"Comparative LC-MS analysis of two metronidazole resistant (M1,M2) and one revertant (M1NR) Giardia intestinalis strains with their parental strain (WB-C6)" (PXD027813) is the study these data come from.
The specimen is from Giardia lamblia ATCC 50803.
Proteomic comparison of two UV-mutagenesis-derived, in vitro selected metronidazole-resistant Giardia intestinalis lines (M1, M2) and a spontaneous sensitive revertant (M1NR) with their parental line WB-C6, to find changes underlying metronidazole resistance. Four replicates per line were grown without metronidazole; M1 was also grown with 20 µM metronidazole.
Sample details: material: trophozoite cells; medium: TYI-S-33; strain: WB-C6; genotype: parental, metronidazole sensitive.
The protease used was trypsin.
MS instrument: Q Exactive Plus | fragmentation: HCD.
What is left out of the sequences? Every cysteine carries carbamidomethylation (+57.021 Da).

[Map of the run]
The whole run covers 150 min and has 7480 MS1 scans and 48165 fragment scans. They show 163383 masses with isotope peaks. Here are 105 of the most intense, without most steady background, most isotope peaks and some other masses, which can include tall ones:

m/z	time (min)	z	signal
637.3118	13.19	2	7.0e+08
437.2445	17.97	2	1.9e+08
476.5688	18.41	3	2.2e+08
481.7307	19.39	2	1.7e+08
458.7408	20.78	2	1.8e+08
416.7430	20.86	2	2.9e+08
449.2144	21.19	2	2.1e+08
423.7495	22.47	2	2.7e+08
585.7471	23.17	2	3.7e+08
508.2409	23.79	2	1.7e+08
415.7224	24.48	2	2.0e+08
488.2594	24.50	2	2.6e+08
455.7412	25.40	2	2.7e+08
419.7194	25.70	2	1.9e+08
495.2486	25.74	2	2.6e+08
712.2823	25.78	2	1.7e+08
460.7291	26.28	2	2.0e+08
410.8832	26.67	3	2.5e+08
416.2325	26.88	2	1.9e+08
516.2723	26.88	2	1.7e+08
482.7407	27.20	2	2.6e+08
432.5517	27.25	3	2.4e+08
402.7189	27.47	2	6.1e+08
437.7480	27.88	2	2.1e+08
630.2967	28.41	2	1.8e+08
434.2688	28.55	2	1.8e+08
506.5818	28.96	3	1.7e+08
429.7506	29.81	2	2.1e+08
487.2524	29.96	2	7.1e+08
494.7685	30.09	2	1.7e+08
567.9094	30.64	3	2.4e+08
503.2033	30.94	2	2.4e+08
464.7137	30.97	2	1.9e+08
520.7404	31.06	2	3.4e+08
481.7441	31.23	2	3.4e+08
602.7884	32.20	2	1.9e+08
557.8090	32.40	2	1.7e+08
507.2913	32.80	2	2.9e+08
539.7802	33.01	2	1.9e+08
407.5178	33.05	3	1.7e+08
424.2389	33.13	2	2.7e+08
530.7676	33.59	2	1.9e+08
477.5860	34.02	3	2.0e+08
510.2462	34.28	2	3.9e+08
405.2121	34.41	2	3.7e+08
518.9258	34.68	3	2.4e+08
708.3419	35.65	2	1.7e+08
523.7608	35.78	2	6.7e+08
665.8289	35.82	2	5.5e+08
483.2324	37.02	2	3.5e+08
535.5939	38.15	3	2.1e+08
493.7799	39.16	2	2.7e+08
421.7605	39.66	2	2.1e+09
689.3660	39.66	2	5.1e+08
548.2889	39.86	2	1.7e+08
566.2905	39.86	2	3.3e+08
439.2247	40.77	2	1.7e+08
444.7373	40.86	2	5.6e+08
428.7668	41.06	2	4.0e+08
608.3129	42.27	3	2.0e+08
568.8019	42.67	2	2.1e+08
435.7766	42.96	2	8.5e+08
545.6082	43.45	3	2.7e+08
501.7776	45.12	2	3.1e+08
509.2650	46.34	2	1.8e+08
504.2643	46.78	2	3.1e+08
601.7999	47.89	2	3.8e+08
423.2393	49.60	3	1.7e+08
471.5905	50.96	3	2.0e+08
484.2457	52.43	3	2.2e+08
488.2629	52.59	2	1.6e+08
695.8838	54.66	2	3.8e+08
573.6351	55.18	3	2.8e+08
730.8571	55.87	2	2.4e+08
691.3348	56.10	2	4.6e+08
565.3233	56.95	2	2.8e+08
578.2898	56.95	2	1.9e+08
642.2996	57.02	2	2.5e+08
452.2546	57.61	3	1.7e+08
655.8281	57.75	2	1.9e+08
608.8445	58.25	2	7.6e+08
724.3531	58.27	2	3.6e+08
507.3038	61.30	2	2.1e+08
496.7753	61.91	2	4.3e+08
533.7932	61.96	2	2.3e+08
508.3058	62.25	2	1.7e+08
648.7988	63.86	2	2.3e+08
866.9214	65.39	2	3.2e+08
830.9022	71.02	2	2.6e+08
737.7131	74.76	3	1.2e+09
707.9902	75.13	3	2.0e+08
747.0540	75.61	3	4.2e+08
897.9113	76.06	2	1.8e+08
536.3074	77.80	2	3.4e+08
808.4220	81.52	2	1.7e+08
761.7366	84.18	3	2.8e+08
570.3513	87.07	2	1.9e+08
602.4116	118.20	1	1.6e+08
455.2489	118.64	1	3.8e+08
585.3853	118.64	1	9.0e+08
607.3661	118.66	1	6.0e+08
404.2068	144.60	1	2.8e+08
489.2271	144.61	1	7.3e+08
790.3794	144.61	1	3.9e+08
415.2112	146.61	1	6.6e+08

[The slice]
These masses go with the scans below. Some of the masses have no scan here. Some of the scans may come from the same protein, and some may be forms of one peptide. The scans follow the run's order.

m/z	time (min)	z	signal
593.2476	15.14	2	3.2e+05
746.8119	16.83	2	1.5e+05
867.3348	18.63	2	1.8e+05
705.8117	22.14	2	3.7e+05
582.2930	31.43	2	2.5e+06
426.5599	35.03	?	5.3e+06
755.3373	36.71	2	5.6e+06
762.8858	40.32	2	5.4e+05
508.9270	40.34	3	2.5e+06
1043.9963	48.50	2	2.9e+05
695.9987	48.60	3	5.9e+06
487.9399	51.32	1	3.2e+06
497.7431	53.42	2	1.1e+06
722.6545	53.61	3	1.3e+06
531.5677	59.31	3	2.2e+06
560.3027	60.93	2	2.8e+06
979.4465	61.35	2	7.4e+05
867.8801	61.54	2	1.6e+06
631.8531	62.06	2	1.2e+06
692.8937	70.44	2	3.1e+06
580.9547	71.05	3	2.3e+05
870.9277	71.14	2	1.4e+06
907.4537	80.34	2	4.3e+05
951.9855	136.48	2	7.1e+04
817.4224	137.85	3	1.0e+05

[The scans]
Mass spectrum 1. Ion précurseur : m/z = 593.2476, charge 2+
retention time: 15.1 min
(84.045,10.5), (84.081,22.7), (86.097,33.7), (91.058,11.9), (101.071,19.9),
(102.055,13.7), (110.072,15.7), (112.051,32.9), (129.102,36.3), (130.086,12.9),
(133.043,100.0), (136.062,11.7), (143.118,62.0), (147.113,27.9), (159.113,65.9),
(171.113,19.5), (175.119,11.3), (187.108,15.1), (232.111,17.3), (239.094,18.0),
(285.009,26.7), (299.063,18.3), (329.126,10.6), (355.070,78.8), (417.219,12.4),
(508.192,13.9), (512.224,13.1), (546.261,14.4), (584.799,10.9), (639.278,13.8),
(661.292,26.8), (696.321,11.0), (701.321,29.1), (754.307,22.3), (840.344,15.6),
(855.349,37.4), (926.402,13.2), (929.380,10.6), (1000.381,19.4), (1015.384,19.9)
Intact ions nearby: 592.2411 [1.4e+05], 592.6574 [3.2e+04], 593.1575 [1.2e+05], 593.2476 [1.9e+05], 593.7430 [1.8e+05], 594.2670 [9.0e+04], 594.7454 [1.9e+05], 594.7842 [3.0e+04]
Ranked matches:
* GLCTDCSSTGK 0.99
Peak annotations: immonium K-NH3 (84.081), immonium L/I (86.097), y1-H2O+ (129.102), y1-NH3+ (130.086), immonium C(cam) (133.043), a2+ (143.118), y1+ (147.113), b2+ (171.113), y2-NH3+ (187.108), y9++ (508.192), y6+ (639.278), y7+ (754.307), y8+ (855.349), y9+ (1015.384)

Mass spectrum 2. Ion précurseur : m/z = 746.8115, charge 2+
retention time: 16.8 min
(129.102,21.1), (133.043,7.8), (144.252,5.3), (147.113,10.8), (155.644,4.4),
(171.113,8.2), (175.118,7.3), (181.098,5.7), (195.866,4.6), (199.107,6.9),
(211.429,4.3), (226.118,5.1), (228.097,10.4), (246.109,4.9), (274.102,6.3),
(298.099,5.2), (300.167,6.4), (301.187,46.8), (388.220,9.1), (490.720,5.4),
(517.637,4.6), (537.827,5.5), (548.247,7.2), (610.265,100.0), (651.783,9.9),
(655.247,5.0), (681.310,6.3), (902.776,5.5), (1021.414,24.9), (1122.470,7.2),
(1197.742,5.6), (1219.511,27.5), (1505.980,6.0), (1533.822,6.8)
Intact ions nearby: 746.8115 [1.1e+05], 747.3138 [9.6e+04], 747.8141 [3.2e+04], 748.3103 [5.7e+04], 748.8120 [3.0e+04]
Ranked matches:
* DGTPTGCQQCSPGK 0.99
Peak annotations: y1-H2O+ (129.102), immonium C(cam) (133.043), y1+ (147.113), int(TP-CO) (171.113), int(TP-H2O) (181.098), int(TP) (199.107), a3+ (246.109), b3+ (274.102), y3+ (301.187), y4+ (388.220), y5+ (548.247), y11++ (610.265), y12-H2O++ (651.783), y9+ (1021.414), y10+ (1122.470), y11+ (1219.511)

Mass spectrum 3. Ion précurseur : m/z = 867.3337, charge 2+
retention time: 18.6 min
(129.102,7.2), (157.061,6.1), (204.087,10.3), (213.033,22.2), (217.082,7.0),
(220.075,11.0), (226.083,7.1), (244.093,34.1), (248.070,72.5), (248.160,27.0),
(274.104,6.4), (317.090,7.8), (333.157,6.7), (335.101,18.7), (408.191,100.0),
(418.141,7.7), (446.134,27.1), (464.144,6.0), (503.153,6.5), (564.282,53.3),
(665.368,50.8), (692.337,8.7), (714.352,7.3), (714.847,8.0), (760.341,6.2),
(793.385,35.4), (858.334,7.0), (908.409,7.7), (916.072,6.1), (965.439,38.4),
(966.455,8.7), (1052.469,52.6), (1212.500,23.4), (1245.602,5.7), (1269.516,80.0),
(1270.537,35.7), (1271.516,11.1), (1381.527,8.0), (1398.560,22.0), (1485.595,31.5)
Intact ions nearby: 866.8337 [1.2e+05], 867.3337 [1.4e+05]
Ranked matches:
* SCSEGCSGDTQGVCTK isolated at M+1 0.99
Peak annotations: y1-H2O+ (129.102), int(SE) (217.082), a2+ (220.075), b2+ (248.070), y2+ (248.160), int(SEG) (274.104), b3-H2O+ (317.090), b3+ (335.101), y3+ (408.191), b4-H2O+ (446.134), b4+ (464.144), b5-H2O+ (503.153), y5+ (564.282), y6+ (692.337), y7+ (793.385), y8+ (908.409), y9+ (965.439), y10+ (1052.469), y11+ (1212.500), y12+ (1269.516), y13-NH3+ (1381.527), y13+ (1398.560), y14+ (1485.595)

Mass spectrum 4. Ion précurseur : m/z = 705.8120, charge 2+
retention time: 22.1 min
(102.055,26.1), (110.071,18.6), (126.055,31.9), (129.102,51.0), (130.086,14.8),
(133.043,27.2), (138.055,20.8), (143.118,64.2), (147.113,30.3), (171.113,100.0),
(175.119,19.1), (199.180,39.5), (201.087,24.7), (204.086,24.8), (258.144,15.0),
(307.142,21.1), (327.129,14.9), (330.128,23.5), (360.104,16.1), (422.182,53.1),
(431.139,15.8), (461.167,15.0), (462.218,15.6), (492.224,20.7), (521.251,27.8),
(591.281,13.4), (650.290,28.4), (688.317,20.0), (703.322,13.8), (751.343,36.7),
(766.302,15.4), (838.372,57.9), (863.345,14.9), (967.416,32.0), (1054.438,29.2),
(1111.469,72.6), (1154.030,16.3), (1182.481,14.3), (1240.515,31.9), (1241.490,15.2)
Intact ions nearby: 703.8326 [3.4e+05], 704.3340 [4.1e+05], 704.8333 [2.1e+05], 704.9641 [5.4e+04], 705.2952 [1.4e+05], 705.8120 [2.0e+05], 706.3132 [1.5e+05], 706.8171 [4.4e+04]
Ranked matches:
* VAEGSESTEVSCR 0.99
Peak annotations: immonium E (102.055), immonium C(cam) (133.043), a2+ (143.118), b2+ (171.113), y1+ (175.119), int(AE) (201.087), y3+ (422.182), y4+ (521.251), y5+ (650.290), y6+ (751.343), y7+ (838.372), y8+ (967.416), y9+ (1054.438), y10+ (1111.469), y11+ (1240.515)

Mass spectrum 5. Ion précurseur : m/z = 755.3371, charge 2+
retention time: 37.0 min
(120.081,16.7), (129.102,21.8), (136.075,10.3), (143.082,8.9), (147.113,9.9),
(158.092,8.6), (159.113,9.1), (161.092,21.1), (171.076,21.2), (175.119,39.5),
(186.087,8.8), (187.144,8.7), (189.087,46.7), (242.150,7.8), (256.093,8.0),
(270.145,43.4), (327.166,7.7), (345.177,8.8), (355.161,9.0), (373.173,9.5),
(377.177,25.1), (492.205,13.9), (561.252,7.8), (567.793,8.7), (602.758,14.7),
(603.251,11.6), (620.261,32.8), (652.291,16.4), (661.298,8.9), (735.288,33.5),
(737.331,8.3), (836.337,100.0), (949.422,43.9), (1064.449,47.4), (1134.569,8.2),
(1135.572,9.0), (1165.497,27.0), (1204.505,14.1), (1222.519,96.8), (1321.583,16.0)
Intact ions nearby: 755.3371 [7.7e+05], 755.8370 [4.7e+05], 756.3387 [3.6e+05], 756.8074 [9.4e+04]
Ranked matches:
* TSVGTDITDQDSDR 0.99
Peak annotations: y1-NH3+ (158.092), a2+ (161.092), b2-H2O+ (171.076), y1+ (175.119), b2+ (189.087), b3-H2O+ (270.145), b4-H2O+ (327.166), b4+ (345.177), int(VGTD) (373.173), y3+ (377.177), y4+ (492.205), b6+ (561.252), y11-H2O++ (602.758), y11-NH3++ (603.251), y5+ (620.261), y12-H2O++ (652.291), y12++ (661.298), y6+ (735.288), y7+ (836.337), y8+ (949.422), y9+ (1064.449), y10+ (1165.497), y11-H2O+ (1204.505), y11+ (1222.519), y12+ (1321.583)

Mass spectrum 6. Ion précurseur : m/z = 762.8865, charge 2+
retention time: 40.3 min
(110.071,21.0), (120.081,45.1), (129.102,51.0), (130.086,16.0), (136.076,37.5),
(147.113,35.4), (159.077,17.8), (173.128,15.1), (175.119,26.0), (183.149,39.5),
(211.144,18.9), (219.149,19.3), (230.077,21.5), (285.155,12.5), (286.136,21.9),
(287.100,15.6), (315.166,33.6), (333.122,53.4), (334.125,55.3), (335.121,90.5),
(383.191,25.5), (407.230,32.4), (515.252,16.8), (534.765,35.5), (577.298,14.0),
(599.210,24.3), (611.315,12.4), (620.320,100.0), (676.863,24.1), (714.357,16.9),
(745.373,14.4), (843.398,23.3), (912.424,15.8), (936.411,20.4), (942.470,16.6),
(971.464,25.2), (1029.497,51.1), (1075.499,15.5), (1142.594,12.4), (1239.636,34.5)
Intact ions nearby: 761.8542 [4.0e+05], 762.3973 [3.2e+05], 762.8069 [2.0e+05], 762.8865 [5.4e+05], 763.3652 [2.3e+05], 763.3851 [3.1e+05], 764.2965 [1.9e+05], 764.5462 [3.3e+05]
Ranked matches:
* GDLPISVEHTASGNK 0.99
Peak annotations: immonium H (110.071), y1-H2O+ (129.102), y1-NH3+ (130.086), y1+ (147.113), b3+ (286.136), b4+ (383.191), y10++ (515.252), y6+ (577.298), y12-H2O++ (611.315), y12++ (620.320), y13++ (676.863), y7+ (714.357), y8+ (843.398), y9+ (942.470), y10+ (1029.497), y11+ (1142.594), y12+ (1239.636)

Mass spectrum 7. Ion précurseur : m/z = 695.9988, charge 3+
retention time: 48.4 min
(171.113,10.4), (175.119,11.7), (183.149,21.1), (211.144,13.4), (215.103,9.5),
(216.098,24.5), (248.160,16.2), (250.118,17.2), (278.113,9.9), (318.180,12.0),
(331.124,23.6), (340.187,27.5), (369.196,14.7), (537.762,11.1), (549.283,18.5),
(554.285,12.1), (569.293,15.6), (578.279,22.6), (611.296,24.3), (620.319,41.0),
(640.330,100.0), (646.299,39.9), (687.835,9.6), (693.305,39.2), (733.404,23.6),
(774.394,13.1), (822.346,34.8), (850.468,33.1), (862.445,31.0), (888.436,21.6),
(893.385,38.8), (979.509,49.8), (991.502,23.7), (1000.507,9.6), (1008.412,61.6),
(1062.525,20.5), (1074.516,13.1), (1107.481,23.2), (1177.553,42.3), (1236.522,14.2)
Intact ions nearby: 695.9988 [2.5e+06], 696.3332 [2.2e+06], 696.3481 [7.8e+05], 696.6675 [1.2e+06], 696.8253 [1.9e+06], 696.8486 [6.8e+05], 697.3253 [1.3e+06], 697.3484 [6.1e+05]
Ranked matches:
* KDEPVAPIEVDAEDTNDTK 0.99
Peak annotations: int(VA) (171.113), int(PI-CO) (183.149), int(PI) (211.144), int(VD) (215.103), y2+ (248.160), int(PIE) (340.187), b7++ (369.196), int(PIEVD) (554.285), b5+ (569.293), y5+ (578.279), b6+ (640.330), y6+ (693.305), y7+ (822.346), b8+ (850.468), y8+ (893.385), b9+ (979.509), y9+ (1008.412), y10+ (1107.481), y11+ (1236.522)
Likely also present: SQDAEEIATICR [z=2] - y1+ (175.119), b2+ (216.098), b3+ (331.124), y4+ (549.283), y5+ (620.319), y6+ (733.404), y7+ (862.445), y9+ (1062.525), y10+ (1177.553)

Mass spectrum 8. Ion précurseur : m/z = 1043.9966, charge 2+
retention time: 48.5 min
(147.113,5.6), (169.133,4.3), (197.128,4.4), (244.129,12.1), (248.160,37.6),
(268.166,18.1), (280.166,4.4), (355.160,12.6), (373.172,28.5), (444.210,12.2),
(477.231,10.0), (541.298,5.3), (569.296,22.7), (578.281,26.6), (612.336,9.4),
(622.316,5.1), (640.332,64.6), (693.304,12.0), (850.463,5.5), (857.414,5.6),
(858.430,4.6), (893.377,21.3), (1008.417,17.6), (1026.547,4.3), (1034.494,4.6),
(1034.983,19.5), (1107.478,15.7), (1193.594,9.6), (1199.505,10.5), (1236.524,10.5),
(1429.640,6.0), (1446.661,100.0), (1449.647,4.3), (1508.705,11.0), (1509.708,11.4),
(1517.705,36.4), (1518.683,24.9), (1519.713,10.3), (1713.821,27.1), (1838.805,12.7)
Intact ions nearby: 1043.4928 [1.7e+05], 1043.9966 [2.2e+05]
Ranked matches:
* KDEPVAPIEVDAEDTNDTK isolated at M+1 0.99
Peak annotations: y1+ (147.113), int(PV-CO) (169.133), int(PV) (197.128), b2+ (244.129), y2+ (248.160), int(PVA) (268.166), b3-H2O+ (355.160), b3+ (373.172), y4+ (477.231), a5+ (541.298), b5+ (569.296), y5+ (578.281), a6+ (612.336), b6-H2O+ (622.316), b6+ (640.332), y6+ (693.304), b8+ (850.463), y16++ (857.414), y8+ (893.377), y9+ (1008.417), parent-H2O++ (1034.494), parent-NH3++ (1034.983), y10+ (1107.478), b11+ (1193.594), y11+ (1236.524), y13-NH3+ (1429.640), y13+ (1446.661), b14+ (1508.705), b14+ 13C (1509.708), y14+ (1517.705), y16+ (1713.821), b17+ (1838.805)

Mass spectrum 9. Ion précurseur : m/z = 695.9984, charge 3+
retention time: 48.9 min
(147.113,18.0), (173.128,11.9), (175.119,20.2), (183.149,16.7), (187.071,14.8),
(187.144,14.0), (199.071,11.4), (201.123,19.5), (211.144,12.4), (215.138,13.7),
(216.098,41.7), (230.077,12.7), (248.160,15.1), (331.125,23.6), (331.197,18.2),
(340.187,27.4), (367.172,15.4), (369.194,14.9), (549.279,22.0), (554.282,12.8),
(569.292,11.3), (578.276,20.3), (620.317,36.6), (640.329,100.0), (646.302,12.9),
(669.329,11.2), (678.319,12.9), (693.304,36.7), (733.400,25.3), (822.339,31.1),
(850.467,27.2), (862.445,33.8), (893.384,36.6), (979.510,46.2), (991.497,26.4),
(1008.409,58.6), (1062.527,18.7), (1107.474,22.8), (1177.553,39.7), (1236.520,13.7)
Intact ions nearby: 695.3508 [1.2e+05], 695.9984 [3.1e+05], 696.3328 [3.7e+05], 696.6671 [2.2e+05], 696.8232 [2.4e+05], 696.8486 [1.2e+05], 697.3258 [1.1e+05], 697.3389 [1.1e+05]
The same precursor as scan 7. The peaks in common include scan 7's y2+, y5+, y6+, y7+, y8+, y9+, y10+ and y11+.
Ranked matches:
* KDEPVAPIEVDAEDTNDTK 0.99
Peak annotations: y1+ (147.113), int(PI-CO) (183.149), int(DA) (187.071), int(PI) (211.144), int(TN) (216.098), int(ND) (230.077), y2+ (248.160), int(DTN) (331.125), int(PIE) (340.187), b7++ (369.194), int(PIEVD) (554.282), b5+ (569.292), y5+ (578.276), b6+ (640.329), y6+ (693.304), y7+ (822.339), b8+ (850.467), y8+ (893.384), b9+ (979.510), y9+ (1008.409), y10+ (1107.474), y11+ (1236.520)

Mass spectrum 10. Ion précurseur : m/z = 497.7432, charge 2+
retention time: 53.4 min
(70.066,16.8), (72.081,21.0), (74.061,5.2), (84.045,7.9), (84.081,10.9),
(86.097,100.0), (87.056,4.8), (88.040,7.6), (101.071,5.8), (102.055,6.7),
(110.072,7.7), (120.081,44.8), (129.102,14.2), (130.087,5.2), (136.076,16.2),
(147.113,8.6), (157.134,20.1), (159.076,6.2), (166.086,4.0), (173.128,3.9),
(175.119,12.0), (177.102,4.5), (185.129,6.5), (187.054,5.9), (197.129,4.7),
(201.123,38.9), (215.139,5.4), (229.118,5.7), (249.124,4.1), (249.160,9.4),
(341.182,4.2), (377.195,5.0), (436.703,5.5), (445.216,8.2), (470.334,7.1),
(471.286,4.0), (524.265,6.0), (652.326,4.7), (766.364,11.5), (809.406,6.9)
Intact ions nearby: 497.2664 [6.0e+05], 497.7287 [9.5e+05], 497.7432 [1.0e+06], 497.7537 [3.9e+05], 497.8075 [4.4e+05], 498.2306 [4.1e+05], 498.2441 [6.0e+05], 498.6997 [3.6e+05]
Ranked matches:
* DINQFAMR 0.99
Peak annotations: immonium Q-NH3 (84.045), immonium L/I (86.097), immonium N (87.056), a1+ (88.040), immonium Q (101.071), immonium F (120.081), y1+ (175.119), a2+ (201.123), b2+ (229.118), y3+ (377.195), y4+ (524.265), y5+ (652.326), y6+ (766.364)

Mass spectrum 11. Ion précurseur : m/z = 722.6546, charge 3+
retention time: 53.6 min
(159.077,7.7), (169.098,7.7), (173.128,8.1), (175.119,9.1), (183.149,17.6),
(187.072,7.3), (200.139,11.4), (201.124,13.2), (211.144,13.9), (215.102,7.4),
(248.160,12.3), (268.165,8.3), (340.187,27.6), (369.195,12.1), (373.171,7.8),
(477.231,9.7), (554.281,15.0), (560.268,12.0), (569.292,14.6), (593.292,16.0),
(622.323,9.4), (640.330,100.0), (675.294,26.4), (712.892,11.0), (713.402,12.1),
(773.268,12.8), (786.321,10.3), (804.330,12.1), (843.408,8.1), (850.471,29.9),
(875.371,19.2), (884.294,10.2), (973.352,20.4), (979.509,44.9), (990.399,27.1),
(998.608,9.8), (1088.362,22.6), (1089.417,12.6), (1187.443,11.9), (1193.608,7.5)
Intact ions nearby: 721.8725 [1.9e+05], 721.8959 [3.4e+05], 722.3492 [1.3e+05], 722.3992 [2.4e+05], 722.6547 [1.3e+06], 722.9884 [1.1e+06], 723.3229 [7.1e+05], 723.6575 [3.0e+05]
Against scan 7, the neutral mass is about 79.97 Da heavier. Shared peaks include scan 7's b5+, b6+, b7++, b8+, b9+ and y2+. Shifted by that mass: that scan's y6+ to 773.268, y8+ to 973.352, y10+ to 1187.443.
Ranked matches:
* KDEPVAPIEVDAEDT(+79.97)NDTK 0.98
Peak annotations: int(DA-CO) (159.077), int(AP) (169.098), int(PI-CO) (183.149), int(DA) (187.072), int(PI) (211.144), int(VD) (215.102), y2+ (248.160), int(PVA) (268.165), int(PIE) (340.187), b7++ (369.195), b3+ (373.171), y4+ (477.231), int(PIEVD) (554.281), y5-H3PO4+ (560.268), b5+ (569.292), b6-H2O+ (622.323), b6+ (640.330), y6-H3PO4+ (675.294), y6+ (773.268), y7-H3PO4+ (804.330), b8+ (850.471), y8-H3PO4+ (875.371), y7-H2O+ (884.294), y8+ (973.352), b9+ (979.509), y9-H3PO4+ (990.399), y10+ (1187.443), b11+ (1193.608)

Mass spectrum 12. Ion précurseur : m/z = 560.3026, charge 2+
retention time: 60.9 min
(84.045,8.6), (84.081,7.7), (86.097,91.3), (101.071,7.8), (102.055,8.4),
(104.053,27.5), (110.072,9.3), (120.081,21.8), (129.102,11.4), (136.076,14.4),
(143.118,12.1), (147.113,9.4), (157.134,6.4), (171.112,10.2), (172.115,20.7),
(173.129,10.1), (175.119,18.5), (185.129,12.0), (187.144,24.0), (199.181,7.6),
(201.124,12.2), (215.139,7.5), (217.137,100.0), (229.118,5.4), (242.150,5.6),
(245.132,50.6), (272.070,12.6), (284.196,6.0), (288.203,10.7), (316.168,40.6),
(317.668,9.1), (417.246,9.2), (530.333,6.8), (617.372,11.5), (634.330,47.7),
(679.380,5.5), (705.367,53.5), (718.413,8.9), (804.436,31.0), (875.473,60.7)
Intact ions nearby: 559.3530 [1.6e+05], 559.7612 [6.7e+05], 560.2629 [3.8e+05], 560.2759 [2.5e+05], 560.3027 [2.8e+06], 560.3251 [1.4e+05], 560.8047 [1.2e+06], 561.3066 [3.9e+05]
Ranked matches:
* MLAVAPNFTR 0.99
Peak annotations: immonium L/I (86.097), immonium M (104.053), immonium F (120.081), int(AV-CO) (143.118), int(LA-CO) (157.134), int(AV) (171.112), y1+ (175.119), int(LA) (185.129), a2+ (217.137), int(AVA) (242.150), b2+ (245.132), int(LAV) (284.196), b3+ (316.168), y5++ (317.668), y5+ (634.330), y6+ (705.367), y7+ (804.436), y8+ (875.473)

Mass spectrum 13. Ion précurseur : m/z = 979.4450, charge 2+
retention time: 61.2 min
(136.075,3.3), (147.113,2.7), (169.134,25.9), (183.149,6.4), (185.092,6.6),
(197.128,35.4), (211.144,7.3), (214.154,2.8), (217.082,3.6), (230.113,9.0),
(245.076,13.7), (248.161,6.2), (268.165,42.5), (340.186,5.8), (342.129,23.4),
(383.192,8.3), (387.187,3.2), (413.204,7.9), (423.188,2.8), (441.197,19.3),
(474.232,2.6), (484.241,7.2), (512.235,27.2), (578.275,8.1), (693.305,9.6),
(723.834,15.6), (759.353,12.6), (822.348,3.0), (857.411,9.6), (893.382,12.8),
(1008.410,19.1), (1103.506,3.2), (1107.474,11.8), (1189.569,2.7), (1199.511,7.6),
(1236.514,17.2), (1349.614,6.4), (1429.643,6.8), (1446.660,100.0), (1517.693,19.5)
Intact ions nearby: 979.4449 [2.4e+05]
Compared with scan 9, this peptide measures about 128.10 Da lighter. Shared peaks include that scan's y2+, y5+, y6+, y7+, y8+, y9+, y10+ and y11+. Moved by the same mass: scan 9's b5+ to 441.197 (b4+ here), b6+ to 512.235 (b5+ here).
Ranked matches:
* DEPVAPIEVDAEDTNDTK 0.99
Peak annotations: y1+ (147.113), int(PV-CO) (169.134), int(PI-CO) (183.149), int(PV) (197.128), int(PI) (211.144), a2+ (217.082), b2+ (245.076), y2+ (248.161), int(PVA) (268.165), int(PIE) (340.186), b3+ (342.129), a4+ (413.204), b4-H2O+ (423.188), b4+ (441.197), a5+ (484.241), b5+ (512.235), y5+ (578.275), y6+ (693.305), y13++ (723.834), y14++ (759.353), y7+ (822.348), y16++ (857.411), y8+ (893.382), y9+ (1008.410), y10+ (1107.474), y11+ (1236.514), y12+ (1349.614), y13-NH3+ (1429.643), y13+ (1446.660), y14+ (1517.693)

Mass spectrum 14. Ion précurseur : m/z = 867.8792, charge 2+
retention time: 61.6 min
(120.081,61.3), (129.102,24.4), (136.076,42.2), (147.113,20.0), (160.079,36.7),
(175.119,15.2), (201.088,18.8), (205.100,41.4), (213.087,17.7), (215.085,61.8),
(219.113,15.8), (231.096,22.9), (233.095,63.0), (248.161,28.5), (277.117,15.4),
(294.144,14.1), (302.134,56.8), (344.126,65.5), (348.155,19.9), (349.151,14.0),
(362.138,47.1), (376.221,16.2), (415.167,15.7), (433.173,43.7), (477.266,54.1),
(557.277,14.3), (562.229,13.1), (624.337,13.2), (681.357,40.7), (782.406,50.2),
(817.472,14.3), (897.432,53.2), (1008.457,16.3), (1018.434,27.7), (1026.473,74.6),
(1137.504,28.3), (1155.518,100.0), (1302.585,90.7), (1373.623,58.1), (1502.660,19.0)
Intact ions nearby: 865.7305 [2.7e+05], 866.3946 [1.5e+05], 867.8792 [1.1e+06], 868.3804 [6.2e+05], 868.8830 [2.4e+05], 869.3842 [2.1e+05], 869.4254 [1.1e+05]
Ranked matches:
* MTEAFEEDTGFTQTK 0.99
Peak annotations: immonium F (120.081), y1-H2O+ (129.102), y1+ (147.113), int(EA) (201.088), a2+ (205.100), int(TE-H2O) (213.087), b2-H2O+ (215.085), int(AF) (219.113), int(TE) (231.096), b2+ (233.095), y2+ (248.161), int(FE) (277.117), int(TEA) (302.134), b3-H2O+ (344.126), int(EAF) (348.155), b3+ (362.138), y3+ (376.221), b4-H2O+ (415.167), b4+ (433.173), y4+ (477.266), b5-H2O+ (562.229), y5+ (624.337), y6+ (681.357), y7+ (782.406), y8+ (897.432), y9-H2O+ (1008.457), y9+ (1026.473), y10-H2O+ (1137.504), y10+ (1155.518), y11+ (1302.585), y12+ (1373.623), y13+ (1502.660)

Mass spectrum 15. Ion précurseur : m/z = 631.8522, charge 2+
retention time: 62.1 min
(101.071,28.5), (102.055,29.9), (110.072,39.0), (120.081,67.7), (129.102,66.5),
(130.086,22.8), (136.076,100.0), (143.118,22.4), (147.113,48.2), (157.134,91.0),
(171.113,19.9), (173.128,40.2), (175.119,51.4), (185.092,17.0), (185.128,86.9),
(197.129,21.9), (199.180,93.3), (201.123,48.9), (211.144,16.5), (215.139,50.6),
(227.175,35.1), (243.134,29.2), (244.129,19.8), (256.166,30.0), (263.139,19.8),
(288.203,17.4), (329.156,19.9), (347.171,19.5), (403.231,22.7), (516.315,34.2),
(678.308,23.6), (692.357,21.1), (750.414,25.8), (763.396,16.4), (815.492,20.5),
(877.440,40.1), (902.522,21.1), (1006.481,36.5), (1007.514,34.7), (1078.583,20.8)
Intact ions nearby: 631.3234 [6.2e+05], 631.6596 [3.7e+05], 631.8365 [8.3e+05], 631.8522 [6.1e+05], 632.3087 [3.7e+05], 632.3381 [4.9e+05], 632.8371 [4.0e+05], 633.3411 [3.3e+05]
Ranked matches:
* ALASSEAPYLLK 0.50
Peak annotations: immonium E (102.055), y1-H2O+ (129.102), y1-NH3+ (130.086), immonium Y (136.076), y1+ (147.113), a2+ (157.134), b2+ (185.128), b3+ (256.166), y10+ (1078.583)
Likely also present: AAIENACMILR [z=2] - y1+ (175.119), y2+ (288.203), y5+ (692.357), y6+ (763.396), y7+ (877.440), y8+ (1006.481)

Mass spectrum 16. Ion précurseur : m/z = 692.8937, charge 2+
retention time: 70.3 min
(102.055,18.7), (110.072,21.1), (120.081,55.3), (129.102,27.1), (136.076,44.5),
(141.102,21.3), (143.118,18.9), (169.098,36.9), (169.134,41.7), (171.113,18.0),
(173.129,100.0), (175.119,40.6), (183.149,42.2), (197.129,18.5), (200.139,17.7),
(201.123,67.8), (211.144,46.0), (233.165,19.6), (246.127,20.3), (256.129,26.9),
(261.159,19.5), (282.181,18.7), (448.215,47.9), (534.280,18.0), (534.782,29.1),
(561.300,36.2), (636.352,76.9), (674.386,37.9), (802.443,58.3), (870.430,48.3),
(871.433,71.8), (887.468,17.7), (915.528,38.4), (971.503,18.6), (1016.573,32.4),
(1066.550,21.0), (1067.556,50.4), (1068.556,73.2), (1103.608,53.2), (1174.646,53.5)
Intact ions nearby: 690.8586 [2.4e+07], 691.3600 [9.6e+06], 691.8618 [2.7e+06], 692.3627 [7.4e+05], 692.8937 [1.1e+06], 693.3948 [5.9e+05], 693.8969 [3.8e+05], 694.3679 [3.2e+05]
Ranked matches:
* LPASTLQILGSER 0.99
Peak annotations: immonium E (102.055), y1+ (175.119), a2+ (183.149), b2+ (211.144), int(PAS) (256.129), b3+ (282.181), y4+ (448.215), y5+ (561.300), y12++ (636.352), y6+ (674.386), y7+ (802.443), y8+ (915.528), y9+ (1016.573), y10+ (1103.608), y11+ (1174.646)

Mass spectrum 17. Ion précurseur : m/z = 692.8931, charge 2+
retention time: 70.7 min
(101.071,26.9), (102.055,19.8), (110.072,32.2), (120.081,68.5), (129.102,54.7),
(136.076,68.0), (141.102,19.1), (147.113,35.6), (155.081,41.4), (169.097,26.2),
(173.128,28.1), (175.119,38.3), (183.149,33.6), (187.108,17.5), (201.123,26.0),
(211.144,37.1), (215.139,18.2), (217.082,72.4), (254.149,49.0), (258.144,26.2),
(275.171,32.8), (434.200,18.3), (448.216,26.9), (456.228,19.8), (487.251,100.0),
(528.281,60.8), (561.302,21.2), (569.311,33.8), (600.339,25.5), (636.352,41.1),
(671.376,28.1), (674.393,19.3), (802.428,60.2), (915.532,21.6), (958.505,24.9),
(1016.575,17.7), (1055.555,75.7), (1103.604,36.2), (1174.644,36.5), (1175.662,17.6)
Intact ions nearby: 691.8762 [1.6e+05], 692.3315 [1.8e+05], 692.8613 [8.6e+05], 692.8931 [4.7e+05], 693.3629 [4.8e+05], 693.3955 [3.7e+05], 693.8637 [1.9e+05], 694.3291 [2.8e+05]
The same precursor as scan 16 and at about the same time. Shared peaks include that scan's y1+, y4+, y5+, y8+, y9+, y10+, y11+ and y12++.
Ranked matches:
* LPASTLQILGSER 0.99
Peak annotations: immonium Q (101.071), immonium E (102.055), y1+ (175.119), a2+ (183.149), b2+ (211.144), int(LGS) (258.144), y4+ (448.216), y5+ (561.302), y12++ (636.352), y8+ (915.532), y9+ (1016.575), y10+ (1103.604), y11+ (1174.644)

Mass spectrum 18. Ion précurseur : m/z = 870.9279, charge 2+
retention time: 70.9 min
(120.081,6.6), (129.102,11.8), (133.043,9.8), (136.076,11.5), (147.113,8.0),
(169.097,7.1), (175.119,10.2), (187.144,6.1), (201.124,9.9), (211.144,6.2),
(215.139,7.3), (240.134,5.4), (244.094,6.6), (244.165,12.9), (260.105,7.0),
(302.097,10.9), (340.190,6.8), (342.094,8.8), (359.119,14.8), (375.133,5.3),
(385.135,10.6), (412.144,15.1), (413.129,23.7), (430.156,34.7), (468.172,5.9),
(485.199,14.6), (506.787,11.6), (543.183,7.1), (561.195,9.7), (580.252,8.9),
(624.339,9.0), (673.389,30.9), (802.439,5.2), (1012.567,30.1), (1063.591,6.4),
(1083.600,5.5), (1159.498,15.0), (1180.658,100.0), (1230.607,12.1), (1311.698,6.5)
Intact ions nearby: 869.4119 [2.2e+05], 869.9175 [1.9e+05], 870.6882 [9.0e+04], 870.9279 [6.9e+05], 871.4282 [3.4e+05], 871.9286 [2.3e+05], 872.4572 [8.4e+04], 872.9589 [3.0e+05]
Ranked matches:
* QDDAMPAPLEPLSSAAK 0.99
Peak annotations: y1-H2O+ (129.102), y1+ (147.113), int(PA) (169.097), y2-NH3+ (201.124), int(PL) (211.144), b2+ (244.094), int(DDA) (302.097), b3-NH3+ (342.094), b3+ (359.119), b4-H2O+ (412.144), b4-NH3+ (413.129), b4+ (430.156), y10++ (506.787), b5-H2O+ (543.183), b5+ (561.195), y7+ (673.389), y8+ (802.439), y10+ (1012.567), y11+ (1083.600), y12+ (1180.658), y13+ (1311.698)

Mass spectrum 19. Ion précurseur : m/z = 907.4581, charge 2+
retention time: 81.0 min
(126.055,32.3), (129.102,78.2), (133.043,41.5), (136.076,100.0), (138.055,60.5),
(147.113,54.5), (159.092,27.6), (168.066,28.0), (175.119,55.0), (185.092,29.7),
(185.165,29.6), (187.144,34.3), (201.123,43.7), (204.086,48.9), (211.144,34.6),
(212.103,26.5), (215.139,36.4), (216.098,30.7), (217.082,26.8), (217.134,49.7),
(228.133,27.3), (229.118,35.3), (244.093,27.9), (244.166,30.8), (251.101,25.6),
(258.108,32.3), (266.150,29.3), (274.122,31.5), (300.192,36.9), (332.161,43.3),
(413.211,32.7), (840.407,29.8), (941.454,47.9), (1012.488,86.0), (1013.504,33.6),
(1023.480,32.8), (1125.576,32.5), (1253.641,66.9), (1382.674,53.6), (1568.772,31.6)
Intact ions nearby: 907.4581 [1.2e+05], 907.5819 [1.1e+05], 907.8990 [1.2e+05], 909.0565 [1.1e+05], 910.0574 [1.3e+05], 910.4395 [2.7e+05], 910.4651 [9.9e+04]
Ranked matches:
* FPSVEGALATQTSTFEK isolated at M+1 0.99
Peak annotations: y1-H2O+ (129.102), y1+ (147.113), a2+ (217.134), int(EGA) (258.108), b3+ (332.161), y7+ (840.407), y8+ (941.454), y9+ (1012.488), y10+ (1125.576), y12+ (1253.641), y13+ (1382.674), y15+ (1568.772)

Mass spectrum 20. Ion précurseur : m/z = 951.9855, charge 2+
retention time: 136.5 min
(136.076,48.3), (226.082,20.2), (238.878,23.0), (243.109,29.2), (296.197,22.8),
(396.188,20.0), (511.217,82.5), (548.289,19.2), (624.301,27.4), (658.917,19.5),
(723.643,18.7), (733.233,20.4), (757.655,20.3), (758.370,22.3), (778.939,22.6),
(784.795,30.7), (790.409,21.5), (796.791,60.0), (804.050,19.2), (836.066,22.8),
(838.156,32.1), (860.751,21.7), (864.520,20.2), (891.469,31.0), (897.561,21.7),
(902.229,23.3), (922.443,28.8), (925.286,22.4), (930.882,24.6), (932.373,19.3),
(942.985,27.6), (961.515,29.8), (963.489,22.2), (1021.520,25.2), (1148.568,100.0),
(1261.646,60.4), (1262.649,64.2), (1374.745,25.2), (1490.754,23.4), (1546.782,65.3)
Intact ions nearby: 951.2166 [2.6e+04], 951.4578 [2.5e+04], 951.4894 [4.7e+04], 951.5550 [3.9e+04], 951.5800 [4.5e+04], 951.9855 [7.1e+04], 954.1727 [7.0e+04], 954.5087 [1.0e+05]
Ranked matches:
* QNLGDLIQETLELMER isolated at M+1 0.99
Peak annotations: b2-NH3+ (226.082), b2+ (243.109), b4-NH3+ (396.188), b5-NH3+ (511.217), y4+ (548.289), b6-NH3+ (624.301), y6+ (790.409), y7+ (891.469), parent-NH3++ (942.985), y9+ (1148.568), y10+ (1261.646), y10+ 13C (1262.649), y11+ (1374.745), y13+ (1546.782)

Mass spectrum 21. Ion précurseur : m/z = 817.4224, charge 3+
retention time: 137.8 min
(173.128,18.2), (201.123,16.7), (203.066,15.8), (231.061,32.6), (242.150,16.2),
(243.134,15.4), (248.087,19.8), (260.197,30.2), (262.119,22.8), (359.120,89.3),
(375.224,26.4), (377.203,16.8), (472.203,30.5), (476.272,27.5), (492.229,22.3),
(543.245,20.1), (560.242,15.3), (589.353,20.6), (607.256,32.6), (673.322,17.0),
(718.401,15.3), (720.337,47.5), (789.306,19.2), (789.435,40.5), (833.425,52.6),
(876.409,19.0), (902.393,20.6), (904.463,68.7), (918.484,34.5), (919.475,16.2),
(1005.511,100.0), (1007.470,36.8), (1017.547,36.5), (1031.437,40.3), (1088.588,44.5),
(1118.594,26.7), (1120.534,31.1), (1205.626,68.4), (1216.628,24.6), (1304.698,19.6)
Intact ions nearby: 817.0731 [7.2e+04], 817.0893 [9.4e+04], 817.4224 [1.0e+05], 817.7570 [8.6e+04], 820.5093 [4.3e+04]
Ranked matches:
* FNADSIDIMLIQAIALIDDTEK isolated at M+1 0.99
Peak annotations: b2+ (262.119), y3+ (377.203), y4+ (492.229), y5+ (607.256), y6+ (720.337), y7+ (833.425), b8+ (876.409), y8+ (904.463), y9+ (1017.547), y10+ (1088.588), b10+ (1120.534)

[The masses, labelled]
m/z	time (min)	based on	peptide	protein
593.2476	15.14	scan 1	GLCTDCSSTGK	High cysteine membrane protein Group 4 (A8BTQ7)
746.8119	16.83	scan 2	DGTPTGCQQCSPGK	High cysteine membrane protein Group 4 (A8BTQ7)
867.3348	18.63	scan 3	SCSEGCSGDTQGVCTK isolated at M+1	High cysteine membrane protein Group 4 (A8BTQ7)
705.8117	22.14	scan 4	VAEGSESTEVSCR	High cysteine membrane protein Group 4 (A8BTQ7)
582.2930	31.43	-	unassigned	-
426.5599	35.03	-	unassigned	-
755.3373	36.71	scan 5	TSVGTDITDQDSDR	Nucleolar protein NOP5 (A8BBN0)
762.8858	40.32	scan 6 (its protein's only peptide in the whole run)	GDLPISVEHTASGNK	Parkin co-regulated protein (A8BDI0) (rests on one peptide)
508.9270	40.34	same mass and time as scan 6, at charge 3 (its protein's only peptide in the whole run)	GDLPISVEHTASGNK	Parkin co-regulated protein (A8BDI0) (rests on one peptide)
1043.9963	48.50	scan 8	KDEPVAPIEVDAEDTNDTK isolated at M+1	Nucleolar protein NOP5 (A8BBN0)
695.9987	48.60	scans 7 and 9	KDEPVAPIEVDAEDTNDTK	Nucleolar protein NOP5 (A8BBN0)
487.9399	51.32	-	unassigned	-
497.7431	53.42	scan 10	DINQFAMR	Nucleolar protein NOP5 (A8BBN0)
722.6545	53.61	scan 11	KDEPVAPIEVDAEDT(+79.97)NDTK	Nucleolar protein NOP5 (A8BBN0)
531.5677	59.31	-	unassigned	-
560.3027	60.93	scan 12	MLAVAPNFTR	Nucleolar protein NOP5 (A8BBN0)
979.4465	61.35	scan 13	DEPVAPIEVDAEDTNDTK	Nucleolar protein NOP5 (A8BBN0)
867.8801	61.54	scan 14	MTEAFEEDTGFTQTK	Nucleolar protein NOP5 (A8BBN0)
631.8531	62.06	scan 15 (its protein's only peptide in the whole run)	ALASSEAPYLLK (only a guess)	Uncharacterized protein (A8B3B2), if the peptide is right (rests on one peptide)
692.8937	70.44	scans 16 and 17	LPASTLQILGSER	Nucleolar protein NOP5 (A8BBN0)
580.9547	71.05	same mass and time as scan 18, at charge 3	QDDAMPAPLEPLSSAAK	Nucleolar protein NOP5 (A8BBN0)
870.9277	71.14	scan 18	QDDAMPAPLEPLSSAAK	Nucleolar protein NOP5 (A8BBN0)
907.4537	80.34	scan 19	FPSVEGALATQTSTFEK isolated at M+1	Nucleolar protein NOP5 (A8BBN0)
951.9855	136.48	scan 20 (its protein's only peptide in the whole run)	QNLGDLIQETLELMER isolated at M+1	Parkin co-regulated protein (A8BDI0) (rests on one peptide)
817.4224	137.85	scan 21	FNADSIDIMLIQAIALIDDTEK isolated at M+1	Nucleolar protein NOP5 (A8BBN0)

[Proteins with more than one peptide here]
- Scans 1, 2, 3 and 4: 4 peptides of High cysteine membrane protein Group 4 (GL50803_00112828, A8BTQ7). These scans cover residues 288-298, 383-411 and 437-450 of its 817 residues.
- Scans 5, 7, 8, 9, 10, 11, 12, 13, 14, 16, 17, 18, 19 and 21: 10 peptides of Nucleolar protein NOP5 (GL50803_005359, A8BBN0). These scans cover residues 50-66, 159-188, 256-269, 295-304, 327-339, 467-481 and 498-533 of its 613 residues.
- Scans 6 and 20: 2 peptides of Parkin co-regulated protein (GL50803_0015455, A8BDI0). These scans cover residues 61-75 and 201-216 of its 237 residues.